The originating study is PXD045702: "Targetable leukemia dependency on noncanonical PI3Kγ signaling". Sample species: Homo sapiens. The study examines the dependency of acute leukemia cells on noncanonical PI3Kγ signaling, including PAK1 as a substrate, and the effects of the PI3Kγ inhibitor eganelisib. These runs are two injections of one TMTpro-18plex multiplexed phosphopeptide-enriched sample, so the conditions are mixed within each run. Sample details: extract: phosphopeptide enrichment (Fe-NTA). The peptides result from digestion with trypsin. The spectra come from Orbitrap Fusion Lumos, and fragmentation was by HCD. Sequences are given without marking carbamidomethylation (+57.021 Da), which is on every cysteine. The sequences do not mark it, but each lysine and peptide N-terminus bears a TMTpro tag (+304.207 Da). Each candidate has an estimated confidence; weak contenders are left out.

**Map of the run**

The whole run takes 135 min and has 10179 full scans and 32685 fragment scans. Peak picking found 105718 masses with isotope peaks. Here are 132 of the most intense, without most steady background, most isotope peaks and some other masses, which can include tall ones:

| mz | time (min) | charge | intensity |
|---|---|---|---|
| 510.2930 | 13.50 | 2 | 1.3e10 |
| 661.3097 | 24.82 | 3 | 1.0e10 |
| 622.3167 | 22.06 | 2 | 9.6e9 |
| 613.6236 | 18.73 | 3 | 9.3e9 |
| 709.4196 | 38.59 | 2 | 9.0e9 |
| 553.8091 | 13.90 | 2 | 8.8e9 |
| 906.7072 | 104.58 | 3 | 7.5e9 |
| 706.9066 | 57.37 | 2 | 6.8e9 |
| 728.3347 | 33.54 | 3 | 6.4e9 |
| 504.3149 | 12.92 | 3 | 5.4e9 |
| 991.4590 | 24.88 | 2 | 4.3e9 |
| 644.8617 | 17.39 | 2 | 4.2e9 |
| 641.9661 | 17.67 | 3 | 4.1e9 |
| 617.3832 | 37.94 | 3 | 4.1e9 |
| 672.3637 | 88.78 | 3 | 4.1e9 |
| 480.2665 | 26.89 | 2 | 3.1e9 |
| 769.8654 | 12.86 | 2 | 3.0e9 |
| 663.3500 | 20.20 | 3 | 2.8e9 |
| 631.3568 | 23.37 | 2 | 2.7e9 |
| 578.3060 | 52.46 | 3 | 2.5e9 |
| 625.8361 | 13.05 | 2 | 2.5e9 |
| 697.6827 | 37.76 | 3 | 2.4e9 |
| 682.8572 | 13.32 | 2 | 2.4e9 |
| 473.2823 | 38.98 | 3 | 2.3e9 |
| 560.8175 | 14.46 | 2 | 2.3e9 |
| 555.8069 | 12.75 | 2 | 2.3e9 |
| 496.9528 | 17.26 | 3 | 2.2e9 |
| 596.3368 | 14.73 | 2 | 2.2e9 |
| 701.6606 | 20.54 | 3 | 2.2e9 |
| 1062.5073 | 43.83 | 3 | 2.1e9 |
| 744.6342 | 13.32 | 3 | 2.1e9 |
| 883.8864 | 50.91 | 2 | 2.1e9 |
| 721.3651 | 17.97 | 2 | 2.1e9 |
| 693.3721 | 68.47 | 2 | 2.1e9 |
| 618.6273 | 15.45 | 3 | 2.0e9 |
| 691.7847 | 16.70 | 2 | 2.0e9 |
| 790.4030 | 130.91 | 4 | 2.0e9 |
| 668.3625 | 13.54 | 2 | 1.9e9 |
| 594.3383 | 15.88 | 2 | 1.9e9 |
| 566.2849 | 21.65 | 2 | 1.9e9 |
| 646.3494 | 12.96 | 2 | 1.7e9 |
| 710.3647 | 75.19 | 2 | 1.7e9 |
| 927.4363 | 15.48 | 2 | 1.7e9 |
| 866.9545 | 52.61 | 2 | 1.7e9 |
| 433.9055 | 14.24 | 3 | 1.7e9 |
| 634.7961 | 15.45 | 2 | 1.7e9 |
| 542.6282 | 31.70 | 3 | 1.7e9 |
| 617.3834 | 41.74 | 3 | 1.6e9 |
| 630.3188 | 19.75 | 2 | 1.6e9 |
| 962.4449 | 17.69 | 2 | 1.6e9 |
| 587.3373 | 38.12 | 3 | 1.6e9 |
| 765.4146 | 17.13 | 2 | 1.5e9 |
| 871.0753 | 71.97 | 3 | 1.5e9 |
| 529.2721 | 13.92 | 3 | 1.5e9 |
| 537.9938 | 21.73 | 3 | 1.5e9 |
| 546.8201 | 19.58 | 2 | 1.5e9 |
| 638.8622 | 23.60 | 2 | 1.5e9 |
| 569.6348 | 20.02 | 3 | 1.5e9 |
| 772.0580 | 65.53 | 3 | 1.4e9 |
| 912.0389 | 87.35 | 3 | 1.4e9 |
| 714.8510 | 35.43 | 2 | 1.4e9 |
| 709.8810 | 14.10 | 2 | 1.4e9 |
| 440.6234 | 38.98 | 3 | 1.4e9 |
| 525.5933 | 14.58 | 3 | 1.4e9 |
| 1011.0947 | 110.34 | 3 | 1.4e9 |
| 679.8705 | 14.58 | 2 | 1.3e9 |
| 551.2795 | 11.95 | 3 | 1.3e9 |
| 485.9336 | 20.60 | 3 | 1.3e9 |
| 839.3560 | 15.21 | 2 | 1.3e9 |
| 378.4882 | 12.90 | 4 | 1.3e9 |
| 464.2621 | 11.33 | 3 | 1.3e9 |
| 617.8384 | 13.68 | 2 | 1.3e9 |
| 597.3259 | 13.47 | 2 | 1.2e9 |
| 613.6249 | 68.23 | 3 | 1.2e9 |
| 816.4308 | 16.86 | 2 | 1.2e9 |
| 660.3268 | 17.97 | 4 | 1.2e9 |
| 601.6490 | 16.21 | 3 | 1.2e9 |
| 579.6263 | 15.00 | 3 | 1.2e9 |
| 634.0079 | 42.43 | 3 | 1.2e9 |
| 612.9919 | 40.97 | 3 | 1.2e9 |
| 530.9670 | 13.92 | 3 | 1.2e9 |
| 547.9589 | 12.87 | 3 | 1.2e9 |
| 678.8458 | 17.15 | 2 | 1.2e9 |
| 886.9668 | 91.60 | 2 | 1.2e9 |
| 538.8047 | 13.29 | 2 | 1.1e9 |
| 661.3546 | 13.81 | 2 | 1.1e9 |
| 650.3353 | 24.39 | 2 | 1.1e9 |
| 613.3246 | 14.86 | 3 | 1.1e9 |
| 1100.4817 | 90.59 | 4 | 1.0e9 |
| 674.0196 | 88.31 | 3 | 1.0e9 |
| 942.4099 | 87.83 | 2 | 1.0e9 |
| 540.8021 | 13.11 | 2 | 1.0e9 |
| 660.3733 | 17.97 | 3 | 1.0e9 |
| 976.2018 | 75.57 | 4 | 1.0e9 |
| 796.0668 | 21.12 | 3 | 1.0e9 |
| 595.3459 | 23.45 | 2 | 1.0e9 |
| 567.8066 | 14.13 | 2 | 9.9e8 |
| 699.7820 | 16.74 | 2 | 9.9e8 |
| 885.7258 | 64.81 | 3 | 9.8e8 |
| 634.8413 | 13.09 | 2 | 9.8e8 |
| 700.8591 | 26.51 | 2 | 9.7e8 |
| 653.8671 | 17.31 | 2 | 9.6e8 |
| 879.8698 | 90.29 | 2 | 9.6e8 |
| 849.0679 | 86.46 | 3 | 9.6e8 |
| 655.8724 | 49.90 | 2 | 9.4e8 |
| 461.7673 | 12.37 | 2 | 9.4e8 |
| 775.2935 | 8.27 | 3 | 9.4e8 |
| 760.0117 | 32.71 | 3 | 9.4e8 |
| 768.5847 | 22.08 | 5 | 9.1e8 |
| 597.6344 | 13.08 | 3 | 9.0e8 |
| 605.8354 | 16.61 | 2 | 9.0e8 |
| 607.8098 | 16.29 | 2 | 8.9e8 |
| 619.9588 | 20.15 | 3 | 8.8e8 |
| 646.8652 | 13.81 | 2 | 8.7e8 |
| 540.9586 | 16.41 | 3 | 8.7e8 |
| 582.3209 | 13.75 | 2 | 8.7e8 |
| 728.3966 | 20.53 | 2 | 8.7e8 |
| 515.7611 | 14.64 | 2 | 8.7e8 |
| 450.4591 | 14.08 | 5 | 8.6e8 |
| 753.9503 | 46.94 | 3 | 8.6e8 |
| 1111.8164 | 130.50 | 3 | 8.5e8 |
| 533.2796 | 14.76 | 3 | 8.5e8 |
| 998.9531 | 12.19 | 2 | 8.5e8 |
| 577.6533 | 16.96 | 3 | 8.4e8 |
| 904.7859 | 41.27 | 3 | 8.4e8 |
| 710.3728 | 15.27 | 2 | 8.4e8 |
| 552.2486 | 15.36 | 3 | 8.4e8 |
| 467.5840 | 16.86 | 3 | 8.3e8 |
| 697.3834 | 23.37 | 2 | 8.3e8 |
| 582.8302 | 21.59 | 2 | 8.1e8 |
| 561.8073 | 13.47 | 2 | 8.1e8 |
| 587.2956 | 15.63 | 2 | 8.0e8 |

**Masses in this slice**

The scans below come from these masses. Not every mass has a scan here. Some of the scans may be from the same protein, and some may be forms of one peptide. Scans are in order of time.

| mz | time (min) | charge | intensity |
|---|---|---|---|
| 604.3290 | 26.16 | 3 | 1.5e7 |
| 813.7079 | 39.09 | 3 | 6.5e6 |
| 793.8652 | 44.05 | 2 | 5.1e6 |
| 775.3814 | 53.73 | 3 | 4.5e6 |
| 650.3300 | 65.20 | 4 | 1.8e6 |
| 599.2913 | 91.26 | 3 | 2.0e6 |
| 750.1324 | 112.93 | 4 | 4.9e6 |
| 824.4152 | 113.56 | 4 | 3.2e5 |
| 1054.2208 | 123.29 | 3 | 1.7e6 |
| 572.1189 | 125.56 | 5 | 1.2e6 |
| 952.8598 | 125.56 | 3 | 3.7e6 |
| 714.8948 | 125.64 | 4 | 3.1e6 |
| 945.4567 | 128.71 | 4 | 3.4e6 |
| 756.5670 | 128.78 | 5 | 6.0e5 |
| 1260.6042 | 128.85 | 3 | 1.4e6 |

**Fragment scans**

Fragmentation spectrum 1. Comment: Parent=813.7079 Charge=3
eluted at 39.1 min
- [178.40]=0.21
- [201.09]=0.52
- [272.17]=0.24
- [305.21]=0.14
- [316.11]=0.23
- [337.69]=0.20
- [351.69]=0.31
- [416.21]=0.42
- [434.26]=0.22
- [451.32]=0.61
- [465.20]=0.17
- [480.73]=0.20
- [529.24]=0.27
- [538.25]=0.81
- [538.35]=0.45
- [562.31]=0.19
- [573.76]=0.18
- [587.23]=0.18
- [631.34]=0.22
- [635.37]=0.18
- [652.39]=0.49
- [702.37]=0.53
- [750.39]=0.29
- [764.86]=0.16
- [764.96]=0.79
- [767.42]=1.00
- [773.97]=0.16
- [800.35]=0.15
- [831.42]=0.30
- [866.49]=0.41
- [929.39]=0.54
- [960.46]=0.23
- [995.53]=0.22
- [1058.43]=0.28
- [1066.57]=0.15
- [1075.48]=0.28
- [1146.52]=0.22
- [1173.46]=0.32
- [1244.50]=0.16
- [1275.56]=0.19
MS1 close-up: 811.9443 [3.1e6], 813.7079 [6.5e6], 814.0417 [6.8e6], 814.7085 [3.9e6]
Best match: EQS(+79.97)AEEDAEAEVDNSK
Chance of being right: 0.99
Source protein: Histone-lysine N-methyltransferase 2C (KMT2C, Q8NEZ4)
Identified fragments:
* 201.09 = internal AE
* 305.21 = intact tag
* 316.11 = internal EDA
* 434.26 = b1
* 451.32 = y1
* 538.35 = y2
* 562.31 = b2
* 631.34 = b3-98
* 635.37 = y3-17
* 652.39 = y3
* 702.37 = b4-98
* 750.39 = y4-17
* 767.42 = y4
* 800.35 = b4
* 831.42 = b5-98
* 866.49 = y5
* 929.39 = b5
* 960.46 = b6-98
* 995.53 = y6
* 1058.43 = b6
* 1066.57 = y7
* 1075.48 = b7-98
* 1146.52 = b8-98
* 1173.46 = b7
* 1244.50 = b8
* 1275.56 = b9-98

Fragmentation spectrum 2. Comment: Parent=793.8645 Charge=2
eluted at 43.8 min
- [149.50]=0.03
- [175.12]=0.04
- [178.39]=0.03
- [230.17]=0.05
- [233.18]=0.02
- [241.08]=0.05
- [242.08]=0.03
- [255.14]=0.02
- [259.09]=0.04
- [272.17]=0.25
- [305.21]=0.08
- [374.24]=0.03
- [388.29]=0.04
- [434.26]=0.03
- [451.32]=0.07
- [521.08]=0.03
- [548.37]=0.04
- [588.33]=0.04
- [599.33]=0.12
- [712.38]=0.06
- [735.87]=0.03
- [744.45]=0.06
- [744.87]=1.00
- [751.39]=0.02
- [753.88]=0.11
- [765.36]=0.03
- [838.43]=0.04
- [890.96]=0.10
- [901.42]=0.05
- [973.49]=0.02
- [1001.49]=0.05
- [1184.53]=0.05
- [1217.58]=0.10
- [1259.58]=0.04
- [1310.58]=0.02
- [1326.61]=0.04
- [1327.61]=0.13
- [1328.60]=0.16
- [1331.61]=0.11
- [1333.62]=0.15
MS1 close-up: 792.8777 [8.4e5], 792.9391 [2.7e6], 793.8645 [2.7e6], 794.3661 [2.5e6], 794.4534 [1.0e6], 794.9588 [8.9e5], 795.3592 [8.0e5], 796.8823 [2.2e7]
Best match: PGEYSYFS(+79.97)PR
Chance of being right: 0.99
Source protein: Condensin complex subunit 2 (NCAPH, Q15003)
Identified fragments:
* 175.12 = y1
* 255.14 = y2-17
* 272.17 = y2
* 305.21 = intact tag
* 588.33 = b3
* 744.87 = parent-98^2
* 751.39 = b4
* 838.43 = b5
* 901.42 = y7-98
* 973.49 = a6
* 1001.49 = b6
* 1217.58 = b8-98

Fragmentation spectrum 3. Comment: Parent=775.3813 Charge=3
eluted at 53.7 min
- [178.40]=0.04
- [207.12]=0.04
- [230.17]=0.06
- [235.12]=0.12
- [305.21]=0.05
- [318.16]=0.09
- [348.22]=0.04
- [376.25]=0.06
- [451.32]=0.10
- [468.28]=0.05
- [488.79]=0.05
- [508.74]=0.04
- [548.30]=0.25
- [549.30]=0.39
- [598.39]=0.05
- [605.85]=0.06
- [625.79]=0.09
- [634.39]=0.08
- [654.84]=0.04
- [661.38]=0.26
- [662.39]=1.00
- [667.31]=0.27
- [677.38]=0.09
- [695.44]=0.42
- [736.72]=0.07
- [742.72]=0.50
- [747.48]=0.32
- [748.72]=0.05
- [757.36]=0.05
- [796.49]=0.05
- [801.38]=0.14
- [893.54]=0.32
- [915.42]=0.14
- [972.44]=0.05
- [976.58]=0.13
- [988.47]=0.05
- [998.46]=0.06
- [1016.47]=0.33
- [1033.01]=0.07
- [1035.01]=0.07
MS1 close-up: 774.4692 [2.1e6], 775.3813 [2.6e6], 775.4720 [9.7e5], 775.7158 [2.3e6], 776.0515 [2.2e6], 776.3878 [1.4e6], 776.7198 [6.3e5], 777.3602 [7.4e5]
Best match: YSMDNTPHT(+79.97)PTPFK
Chance of being right: 0.99
Source protein: Myb-related protein B (MYBL2, P10244)
Identified fragments:
* 207.12 = internal PH-28
* 235.12 = internal PH
* 305.21 = intact tag
* 348.22 = y3^2
* 451.32 = y1
* 468.28 = b1
* 488.79 = y6-98^2
* 598.39 = y2
* 605.85 = y8-98^2
* 625.79 = b8^2
* 654.84 = y8^2
* 667.31 = b9-98^2
* 695.44 = y3
* 742.72 = parent-98^3
* 796.49 = y4
* 801.38 = b4
* 893.54 = y5
* 915.42 = b5
* 976.58 = y6-98
* 988.47 = a6
* 998.46 = b6-18
* 1016.47 = b6

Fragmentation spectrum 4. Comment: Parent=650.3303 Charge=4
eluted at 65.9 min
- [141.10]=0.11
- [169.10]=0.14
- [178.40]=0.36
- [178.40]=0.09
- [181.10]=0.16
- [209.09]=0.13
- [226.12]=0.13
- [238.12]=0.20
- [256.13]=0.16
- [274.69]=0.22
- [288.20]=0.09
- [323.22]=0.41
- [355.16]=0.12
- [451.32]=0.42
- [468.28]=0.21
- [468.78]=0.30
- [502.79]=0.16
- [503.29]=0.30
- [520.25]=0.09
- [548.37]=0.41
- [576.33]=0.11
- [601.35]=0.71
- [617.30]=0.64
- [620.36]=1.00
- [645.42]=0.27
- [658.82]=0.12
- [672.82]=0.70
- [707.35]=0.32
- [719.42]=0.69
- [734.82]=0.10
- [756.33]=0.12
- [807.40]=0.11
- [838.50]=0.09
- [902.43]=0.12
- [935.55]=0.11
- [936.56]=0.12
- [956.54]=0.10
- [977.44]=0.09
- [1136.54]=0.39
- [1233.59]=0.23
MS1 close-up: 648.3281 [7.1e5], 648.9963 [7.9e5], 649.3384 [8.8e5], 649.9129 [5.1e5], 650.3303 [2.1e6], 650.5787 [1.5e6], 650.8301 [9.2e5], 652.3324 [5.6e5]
Best match: TVDVPASLPT(+79.97)PPHNNQEELR
Chance of being right: 0.99
Source protein: Histone-lysine N-methyltransferase 2C (KMT2C, Q8NEZ4)
Identified fragments:
* 238.12 = internal PAS-18
* 256.13 = internal PAS
* 288.20 = y2
* 520.25 = y8^2
* 617.30 = y10^2
* 620.36 = b3
* 658.82 = y11-98^2
* 707.35 = y12-98^2
* 719.42 = b4
* 756.33 = y12^2
* 807.40 = y14-98^2
* 902.43 = y7
* 956.54 = b7-18
* 1136.54 = y9
* 1233.59 = y10

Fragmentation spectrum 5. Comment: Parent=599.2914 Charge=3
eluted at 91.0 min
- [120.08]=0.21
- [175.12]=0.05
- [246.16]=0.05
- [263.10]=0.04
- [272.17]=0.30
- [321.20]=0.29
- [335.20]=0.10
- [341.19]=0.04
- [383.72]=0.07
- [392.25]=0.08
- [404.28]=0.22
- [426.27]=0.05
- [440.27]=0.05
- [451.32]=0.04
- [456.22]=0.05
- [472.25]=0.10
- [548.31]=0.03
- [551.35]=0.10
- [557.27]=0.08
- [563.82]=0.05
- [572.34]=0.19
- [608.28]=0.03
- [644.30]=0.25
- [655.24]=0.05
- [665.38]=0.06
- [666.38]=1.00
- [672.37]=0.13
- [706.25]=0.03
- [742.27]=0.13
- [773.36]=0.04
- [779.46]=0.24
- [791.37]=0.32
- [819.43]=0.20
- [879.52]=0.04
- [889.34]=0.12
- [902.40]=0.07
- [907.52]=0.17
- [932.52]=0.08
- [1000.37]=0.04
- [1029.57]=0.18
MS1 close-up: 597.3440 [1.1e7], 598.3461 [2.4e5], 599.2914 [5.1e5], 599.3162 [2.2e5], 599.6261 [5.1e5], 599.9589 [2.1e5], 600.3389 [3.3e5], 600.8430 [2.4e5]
Best match: VFDLQFSTDS(+79.97)PR
Chance of being right: 0.99
Source protein: Condensin complex subunit 2 (NCAPH, Q15003)
Identified fragments:
* 120.08 = immonium F
* 175.12 = y1
* 263.10 = internal FD
* 272.17 = y2
* 341.19 = y3-98
* 404.28 = b1
* 456.22 = y4-98
* 551.35 = b2
* 557.27 = y5-98
* 644.30 = y6-98
* 655.24 = y5
* 666.38 = b3
* 742.27 = y6
* 779.46 = b4
* 791.37 = y7-98
* 879.52 = a5
* 889.34 = y7
* 907.52 = b5
* 1000.37 = y8-17

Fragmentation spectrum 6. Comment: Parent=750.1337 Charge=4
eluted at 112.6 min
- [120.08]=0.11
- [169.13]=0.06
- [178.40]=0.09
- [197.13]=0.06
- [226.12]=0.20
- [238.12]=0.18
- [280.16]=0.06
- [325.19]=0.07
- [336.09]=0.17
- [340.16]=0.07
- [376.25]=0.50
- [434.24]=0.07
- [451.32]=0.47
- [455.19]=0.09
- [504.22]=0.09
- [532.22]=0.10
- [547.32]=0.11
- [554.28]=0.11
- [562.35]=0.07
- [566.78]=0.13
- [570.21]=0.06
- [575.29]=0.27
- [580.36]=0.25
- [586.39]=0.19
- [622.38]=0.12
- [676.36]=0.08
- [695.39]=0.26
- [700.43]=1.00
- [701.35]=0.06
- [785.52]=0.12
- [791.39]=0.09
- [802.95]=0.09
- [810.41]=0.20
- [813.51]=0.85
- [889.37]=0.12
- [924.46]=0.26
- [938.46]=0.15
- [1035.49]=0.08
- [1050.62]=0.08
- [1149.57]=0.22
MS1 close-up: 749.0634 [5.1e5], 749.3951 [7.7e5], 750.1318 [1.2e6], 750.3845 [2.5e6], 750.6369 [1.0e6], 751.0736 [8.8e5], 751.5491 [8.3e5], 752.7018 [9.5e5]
Best match: APLNIPGT(+79.97)PVLEDFPQNDDEK
Chance of being right: 0.99
Source protein: Condensin complex subunit 2 (NCAPH, Q15003)
Identified fragments:
* 120.08 = immonium F
* 169.13 = internal PV-28
* 197.13 = internal PV
* 226.12 = internal PQ
* 325.19 = internal PLN
* 336.09 = internal PGT(+79.97)
* 340.16 = internal PQN
* 376.25 = b1
* 451.32 = y1
* 455.19 = internal PQND
* 532.22 = internal PGT(+79.97)PV
* 554.28 = internal PVLED
* 562.35 = y2-18
* 566.78 = y7-17^2
* 570.21 = internal PQNDD
* 575.29 = y7^2
* 580.36 = y2
* 586.39 = b3
* 695.39 = y3
* 700.43 = b4
* 701.35 = internal PVLEDF
* 785.52 = a5
* 810.41 = y4
* 813.51 = b5
* 924.46 = y5
* 1035.49 = y6-17
* 1050.62 = b8-98
* 1149.57 = y7

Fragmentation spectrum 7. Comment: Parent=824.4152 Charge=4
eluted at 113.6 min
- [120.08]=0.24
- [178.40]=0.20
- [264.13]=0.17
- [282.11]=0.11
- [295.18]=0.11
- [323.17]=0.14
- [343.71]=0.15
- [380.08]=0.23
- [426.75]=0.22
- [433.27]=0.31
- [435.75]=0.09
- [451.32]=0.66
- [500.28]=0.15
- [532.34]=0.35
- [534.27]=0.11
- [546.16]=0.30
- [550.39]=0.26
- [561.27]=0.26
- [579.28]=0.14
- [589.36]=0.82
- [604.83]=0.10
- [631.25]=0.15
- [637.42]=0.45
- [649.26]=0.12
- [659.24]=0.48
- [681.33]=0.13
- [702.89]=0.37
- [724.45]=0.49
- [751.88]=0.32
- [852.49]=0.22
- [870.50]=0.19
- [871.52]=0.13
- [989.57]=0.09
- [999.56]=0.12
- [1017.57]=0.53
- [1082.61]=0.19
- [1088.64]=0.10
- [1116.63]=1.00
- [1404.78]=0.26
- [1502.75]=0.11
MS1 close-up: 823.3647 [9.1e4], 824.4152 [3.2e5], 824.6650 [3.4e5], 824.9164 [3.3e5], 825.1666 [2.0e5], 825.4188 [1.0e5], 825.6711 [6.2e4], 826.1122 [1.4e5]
Best match: QVGPPSFVPDS(+79.97)PSIPVGS(+79.97)PNFSSVK
Chance of being right: 0.85
Alternatives: QVGPPSFVPDSPS(+79.97)IPVGS(+79.97)PNFSSVK (0.15)
Source protein: Histone-lysine N-methyltransferase 2C (KMT2C, Q8NEZ4)
Identified fragments, taking the likeliest candidate:
* 120.08 = immonium F
* 380.08 = internal PDS(+79.97)
* 433.27 = b1
* 451.32 = y1
* 532.34 = b2
* 550.39 = y2
* 589.36 = b3
* 604.83 = y9-98^2
* 637.42 = y3
* 702.89 = y11-98^2
* 724.45 = y4
* 751.88 = y11^2
* 852.49 = b6-18
* 870.50 = b6
* 871.52 = y5
* 989.57 = a7
* 999.56 = b7-18
* 1017.57 = b7
* 1082.61 = y7
* 1088.64 = a8
* 1116.63 = b8
* 1404.78 = y11-98
* 1502.75 = y11

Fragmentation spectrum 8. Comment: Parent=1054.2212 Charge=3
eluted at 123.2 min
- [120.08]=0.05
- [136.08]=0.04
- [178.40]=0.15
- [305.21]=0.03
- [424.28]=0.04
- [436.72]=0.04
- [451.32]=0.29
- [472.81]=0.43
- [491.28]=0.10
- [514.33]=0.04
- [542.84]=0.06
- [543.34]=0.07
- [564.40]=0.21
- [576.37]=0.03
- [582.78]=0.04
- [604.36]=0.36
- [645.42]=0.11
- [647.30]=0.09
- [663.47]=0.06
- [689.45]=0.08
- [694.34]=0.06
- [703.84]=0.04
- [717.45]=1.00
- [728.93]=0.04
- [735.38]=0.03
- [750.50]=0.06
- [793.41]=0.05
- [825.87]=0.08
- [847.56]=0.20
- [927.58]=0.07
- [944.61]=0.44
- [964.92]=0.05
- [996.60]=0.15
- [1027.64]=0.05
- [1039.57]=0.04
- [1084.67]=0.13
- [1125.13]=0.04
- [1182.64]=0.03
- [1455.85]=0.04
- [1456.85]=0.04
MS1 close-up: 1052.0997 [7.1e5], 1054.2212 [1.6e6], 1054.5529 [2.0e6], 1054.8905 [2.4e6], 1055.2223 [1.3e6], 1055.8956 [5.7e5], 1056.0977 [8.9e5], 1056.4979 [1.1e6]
Best match: GELIPIS(+79.97)PSTEVGGSGIGT(+79.97)PPSVLK
Chance of being right: 0.95
Source protein: Myb-related protein B (MYBL2, P10244)
Identified fragments:
* 305.21 = intact tag
* 424.28 = y5^2
* 451.32 = y1
* 472.81 = y6^2
* 491.28 = b2
* 514.33 = y7-98^2
* 542.84 = y8-98^2
* 543.34 = y8-98^2 M+1
* 564.40 = y2
* 576.37 = a3
* 604.36 = b3
* 663.47 = y3
* 689.45 = a4
* 717.45 = b4
* 750.50 = y4
* 847.56 = y5
* 927.58 = b6
* 944.61 = y6
* 996.60 = b7-98
* 1027.64 = y7-98
* 1084.67 = y8-98
* 1182.64 = y8
* 1455.85 = y13-98
* 1456.85 = y13-98 M+1

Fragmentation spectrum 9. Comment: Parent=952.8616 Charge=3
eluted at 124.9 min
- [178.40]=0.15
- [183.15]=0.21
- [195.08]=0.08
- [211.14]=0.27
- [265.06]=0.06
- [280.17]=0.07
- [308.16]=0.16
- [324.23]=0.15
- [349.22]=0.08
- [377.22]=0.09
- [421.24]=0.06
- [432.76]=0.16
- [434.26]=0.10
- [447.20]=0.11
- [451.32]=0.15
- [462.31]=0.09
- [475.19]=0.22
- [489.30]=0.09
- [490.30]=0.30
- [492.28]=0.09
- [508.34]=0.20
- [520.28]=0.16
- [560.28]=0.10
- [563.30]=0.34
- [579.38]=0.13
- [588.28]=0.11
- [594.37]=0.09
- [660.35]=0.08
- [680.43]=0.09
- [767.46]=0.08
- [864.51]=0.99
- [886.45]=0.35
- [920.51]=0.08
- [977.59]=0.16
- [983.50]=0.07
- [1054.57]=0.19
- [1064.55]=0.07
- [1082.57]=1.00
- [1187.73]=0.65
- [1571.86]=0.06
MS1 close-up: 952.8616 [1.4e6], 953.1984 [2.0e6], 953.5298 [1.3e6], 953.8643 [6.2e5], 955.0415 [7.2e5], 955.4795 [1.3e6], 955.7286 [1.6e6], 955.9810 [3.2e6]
Best match: EEPPEPVPS(+79.97)PIIPILPSTAGK
Chance of being right: 0.99
Source protein: Histone-lysine N-methyltransferase 2C (KMT2C, Q8NEZ4)
Identified fragments:
* 183.15 = internal PI-28
* 211.14 = internal PI
* 265.06 = internal PS(+79.97)
* 324.23 = internal PII
* 432.76 = y6^2
* 434.26 = b1
* 451.32 = y1
* 475.19 = internal PS(+79.97)PI
* 489.30 = y7^2
* 508.34 = y2
* 520.28 = internal PPEPV
* 563.30 = b2
* 579.38 = y3
* 588.28 = internal PS(+79.97)PII
* 594.37 = y9^2
* 660.35 = b3
* 680.43 = y4
* 767.46 = y5
* 864.51 = y6
* 886.45 = b5
* 977.59 = y7
* 983.50 = b6
* 1054.57 = a7
* 1064.55 = b7-18
* 1082.57 = b7
* 1187.73 = y9
* 1571.86 = b12-98

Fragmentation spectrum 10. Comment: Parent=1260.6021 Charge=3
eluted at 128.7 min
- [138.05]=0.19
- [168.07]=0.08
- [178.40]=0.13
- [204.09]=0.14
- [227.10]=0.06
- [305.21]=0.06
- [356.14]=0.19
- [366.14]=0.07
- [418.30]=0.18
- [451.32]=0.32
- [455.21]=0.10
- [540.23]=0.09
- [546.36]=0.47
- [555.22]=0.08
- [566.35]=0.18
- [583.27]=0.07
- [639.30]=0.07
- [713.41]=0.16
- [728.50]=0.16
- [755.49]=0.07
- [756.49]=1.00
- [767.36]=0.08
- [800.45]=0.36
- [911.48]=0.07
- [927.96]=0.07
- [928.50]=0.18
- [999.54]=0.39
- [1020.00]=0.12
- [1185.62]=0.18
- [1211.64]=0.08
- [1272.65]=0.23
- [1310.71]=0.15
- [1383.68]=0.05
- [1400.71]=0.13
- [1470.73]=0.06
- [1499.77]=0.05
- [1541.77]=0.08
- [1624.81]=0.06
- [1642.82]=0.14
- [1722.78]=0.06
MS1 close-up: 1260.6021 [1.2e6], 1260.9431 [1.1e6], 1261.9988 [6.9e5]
Best match: LQPLPS(+79.97)CEVCATPSPEEVQSWAQSFDK picked at isotope +1
Chance of being right: 0.99
Source protein: Regulator of G-protein signaling 19 (RGS19, P49795)
Identified fragments:
* 227.10 = internal PE
* 305.21 = intact tag
* 356.14 = internal PEE
* 418.30 = b1
* 451.32 = y1
* 455.21 = internal PEEV
* 540.23 = internal PSPEE
* 546.36 = b2
* 566.35 = y2
* 583.27 = internal PEEVQ
* 639.30 = internal PSPEEV
* 713.41 = y3
* 728.50 = a4
* 756.49 = b4
* 800.45 = y4
* 911.48 = y5-17
* 927.96 = y13^2
* 928.50 = y5
* 999.54 = y6
* 1020.00 = y15^2
* 1185.62 = y7
* 1211.64 = b8-98
* 1272.65 = y8
* 1310.71 = b9-98
* 1383.68 = y9-17
* 1400.71 = y9
* 1470.73 = b10-98
* 1499.77 = y10
* 1541.77 = b11-98
* 1642.82 = b12-98
* 1722.78 = b12-18

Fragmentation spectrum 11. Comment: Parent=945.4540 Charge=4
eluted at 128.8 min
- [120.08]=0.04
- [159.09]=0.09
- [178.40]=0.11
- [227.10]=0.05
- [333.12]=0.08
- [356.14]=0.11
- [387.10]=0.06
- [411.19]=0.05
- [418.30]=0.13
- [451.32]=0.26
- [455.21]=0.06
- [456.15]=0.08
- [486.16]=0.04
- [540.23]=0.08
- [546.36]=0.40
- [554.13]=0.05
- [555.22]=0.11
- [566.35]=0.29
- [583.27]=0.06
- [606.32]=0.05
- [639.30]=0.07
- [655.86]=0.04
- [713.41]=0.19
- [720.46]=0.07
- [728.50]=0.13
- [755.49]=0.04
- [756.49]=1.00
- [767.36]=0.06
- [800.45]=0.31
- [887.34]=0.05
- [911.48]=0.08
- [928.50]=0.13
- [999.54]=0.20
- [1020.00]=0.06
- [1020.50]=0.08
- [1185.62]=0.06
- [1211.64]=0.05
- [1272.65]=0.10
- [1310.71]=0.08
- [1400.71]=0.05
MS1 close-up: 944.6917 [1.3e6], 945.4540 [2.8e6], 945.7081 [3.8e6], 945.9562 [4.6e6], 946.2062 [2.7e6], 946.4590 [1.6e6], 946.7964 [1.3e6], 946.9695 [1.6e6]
Best match: LQPLPS(+79.97)CEVCATPSPEEVQSWAQSFDK
Chance of being right: 0.99
Source protein: Regulator of G-protein signaling 19 (RGS19, P49795)
Identified fragments:
* 120.08 = immonium F
* 159.09 = immonium W
* 227.10 = internal PE
* 333.12 = internal CAT
* 356.14 = internal PEE
* 411.19 = internal PSPE
* 418.30 = b1
* 451.32 = y1
* 455.21 = internal PEEV
* 540.23 = internal PSPEE
* 546.36 = b2
* 554.13 = internal PS(+79.97)CE
* 566.35 = y2
* 583.27 = internal PEEVQ
* 639.30 = internal PSPEEV
* 713.41 = y3
* 728.50 = a4
* 756.49 = b4
* 800.45 = y4
* 911.48 = y5-17
* 928.50 = y5
* 999.54 = y6
* 1020.00 = y15^2
* 1020.50 = y15^2 M+1
* 1185.62 = y7
* 1211.64 = b8-98
* 1272.65 = y8
* 1310.71 = b9-98
* 1400.71 = y9

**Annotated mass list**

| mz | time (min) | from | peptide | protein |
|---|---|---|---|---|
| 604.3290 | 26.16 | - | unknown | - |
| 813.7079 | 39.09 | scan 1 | EQS(+79.97)AEEDAEAEVDNSK | KMT2C |
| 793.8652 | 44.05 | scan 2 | PGEYSYFS(+79.97)PR | NCAPH |
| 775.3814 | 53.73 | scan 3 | YSMDNTPHT(+79.97)PTPFK | MYBL2 |
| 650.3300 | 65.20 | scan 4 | TVDVPASLPT(+79.97)PPHNNQEELR | KMT2C |
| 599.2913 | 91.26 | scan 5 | VFDLQFSTDS(+79.97)PR | NCAPH |
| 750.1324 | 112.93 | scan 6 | APLNIPGT(+79.97)PVLEDFPQNDDEK | NCAPH |
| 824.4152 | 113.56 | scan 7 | QVGPPSFVPDS(+79.97)PSIPVGS(+79.97)PNFSSVK (site uncertain) | KMT2C |
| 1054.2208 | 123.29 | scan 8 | GELIPIS(+79.97)PSTEVGGSGIGT(+79.97)PPSVLK | MYBL2 |
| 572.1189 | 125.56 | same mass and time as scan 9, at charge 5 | EEPPEPVPS(+79.97)PIIPILPSTAGK | KMT2C |
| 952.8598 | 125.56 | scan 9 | EEPPEPVPS(+79.97)PIIPILPSTAGK | KMT2C |
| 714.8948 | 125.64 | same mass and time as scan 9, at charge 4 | EEPPEPVPS(+79.97)PIIPILPSTAGK | KMT2C |
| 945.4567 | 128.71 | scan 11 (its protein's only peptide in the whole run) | LQPLPS(+79.97)CEVCATPSPEEVQSWAQSFDK | RGS19 (rests on one peptide) |
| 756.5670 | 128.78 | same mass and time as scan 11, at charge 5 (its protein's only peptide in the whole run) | LQPLPS(+79.97)CEVCATPSPEEVQSWAQSFDK | RGS19 (rests on one peptide) |
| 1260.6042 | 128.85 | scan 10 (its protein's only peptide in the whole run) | LQPLPS(+79.97)CEVCATPSPEEVQSWAQSFDK picked at isotope +1 | RGS19 (rests on one peptide) |

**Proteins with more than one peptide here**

- Scans 1, 4, 7 and 9: 4 peptides of Histone-lysine N-methyltransferase 2C (KMT2C, Q8NEZ4). These scans cover residues 87-102, 3509-3533, 3968-3987 and 4026-4046 of its 4911 residues.
- Scans 2, 5 and 6: 3 peptides of Condensin complex subunit 2 (NCAPH, Q15003). These scans cover residues 42-62, 72-83 and 425-434 of its 741 residues.
- Scans 3 and 8: 2 peptides of Myb-related protein B (MYBL2, P10244). These scans cover residues 387-411 and 510-523 of its 700 residues.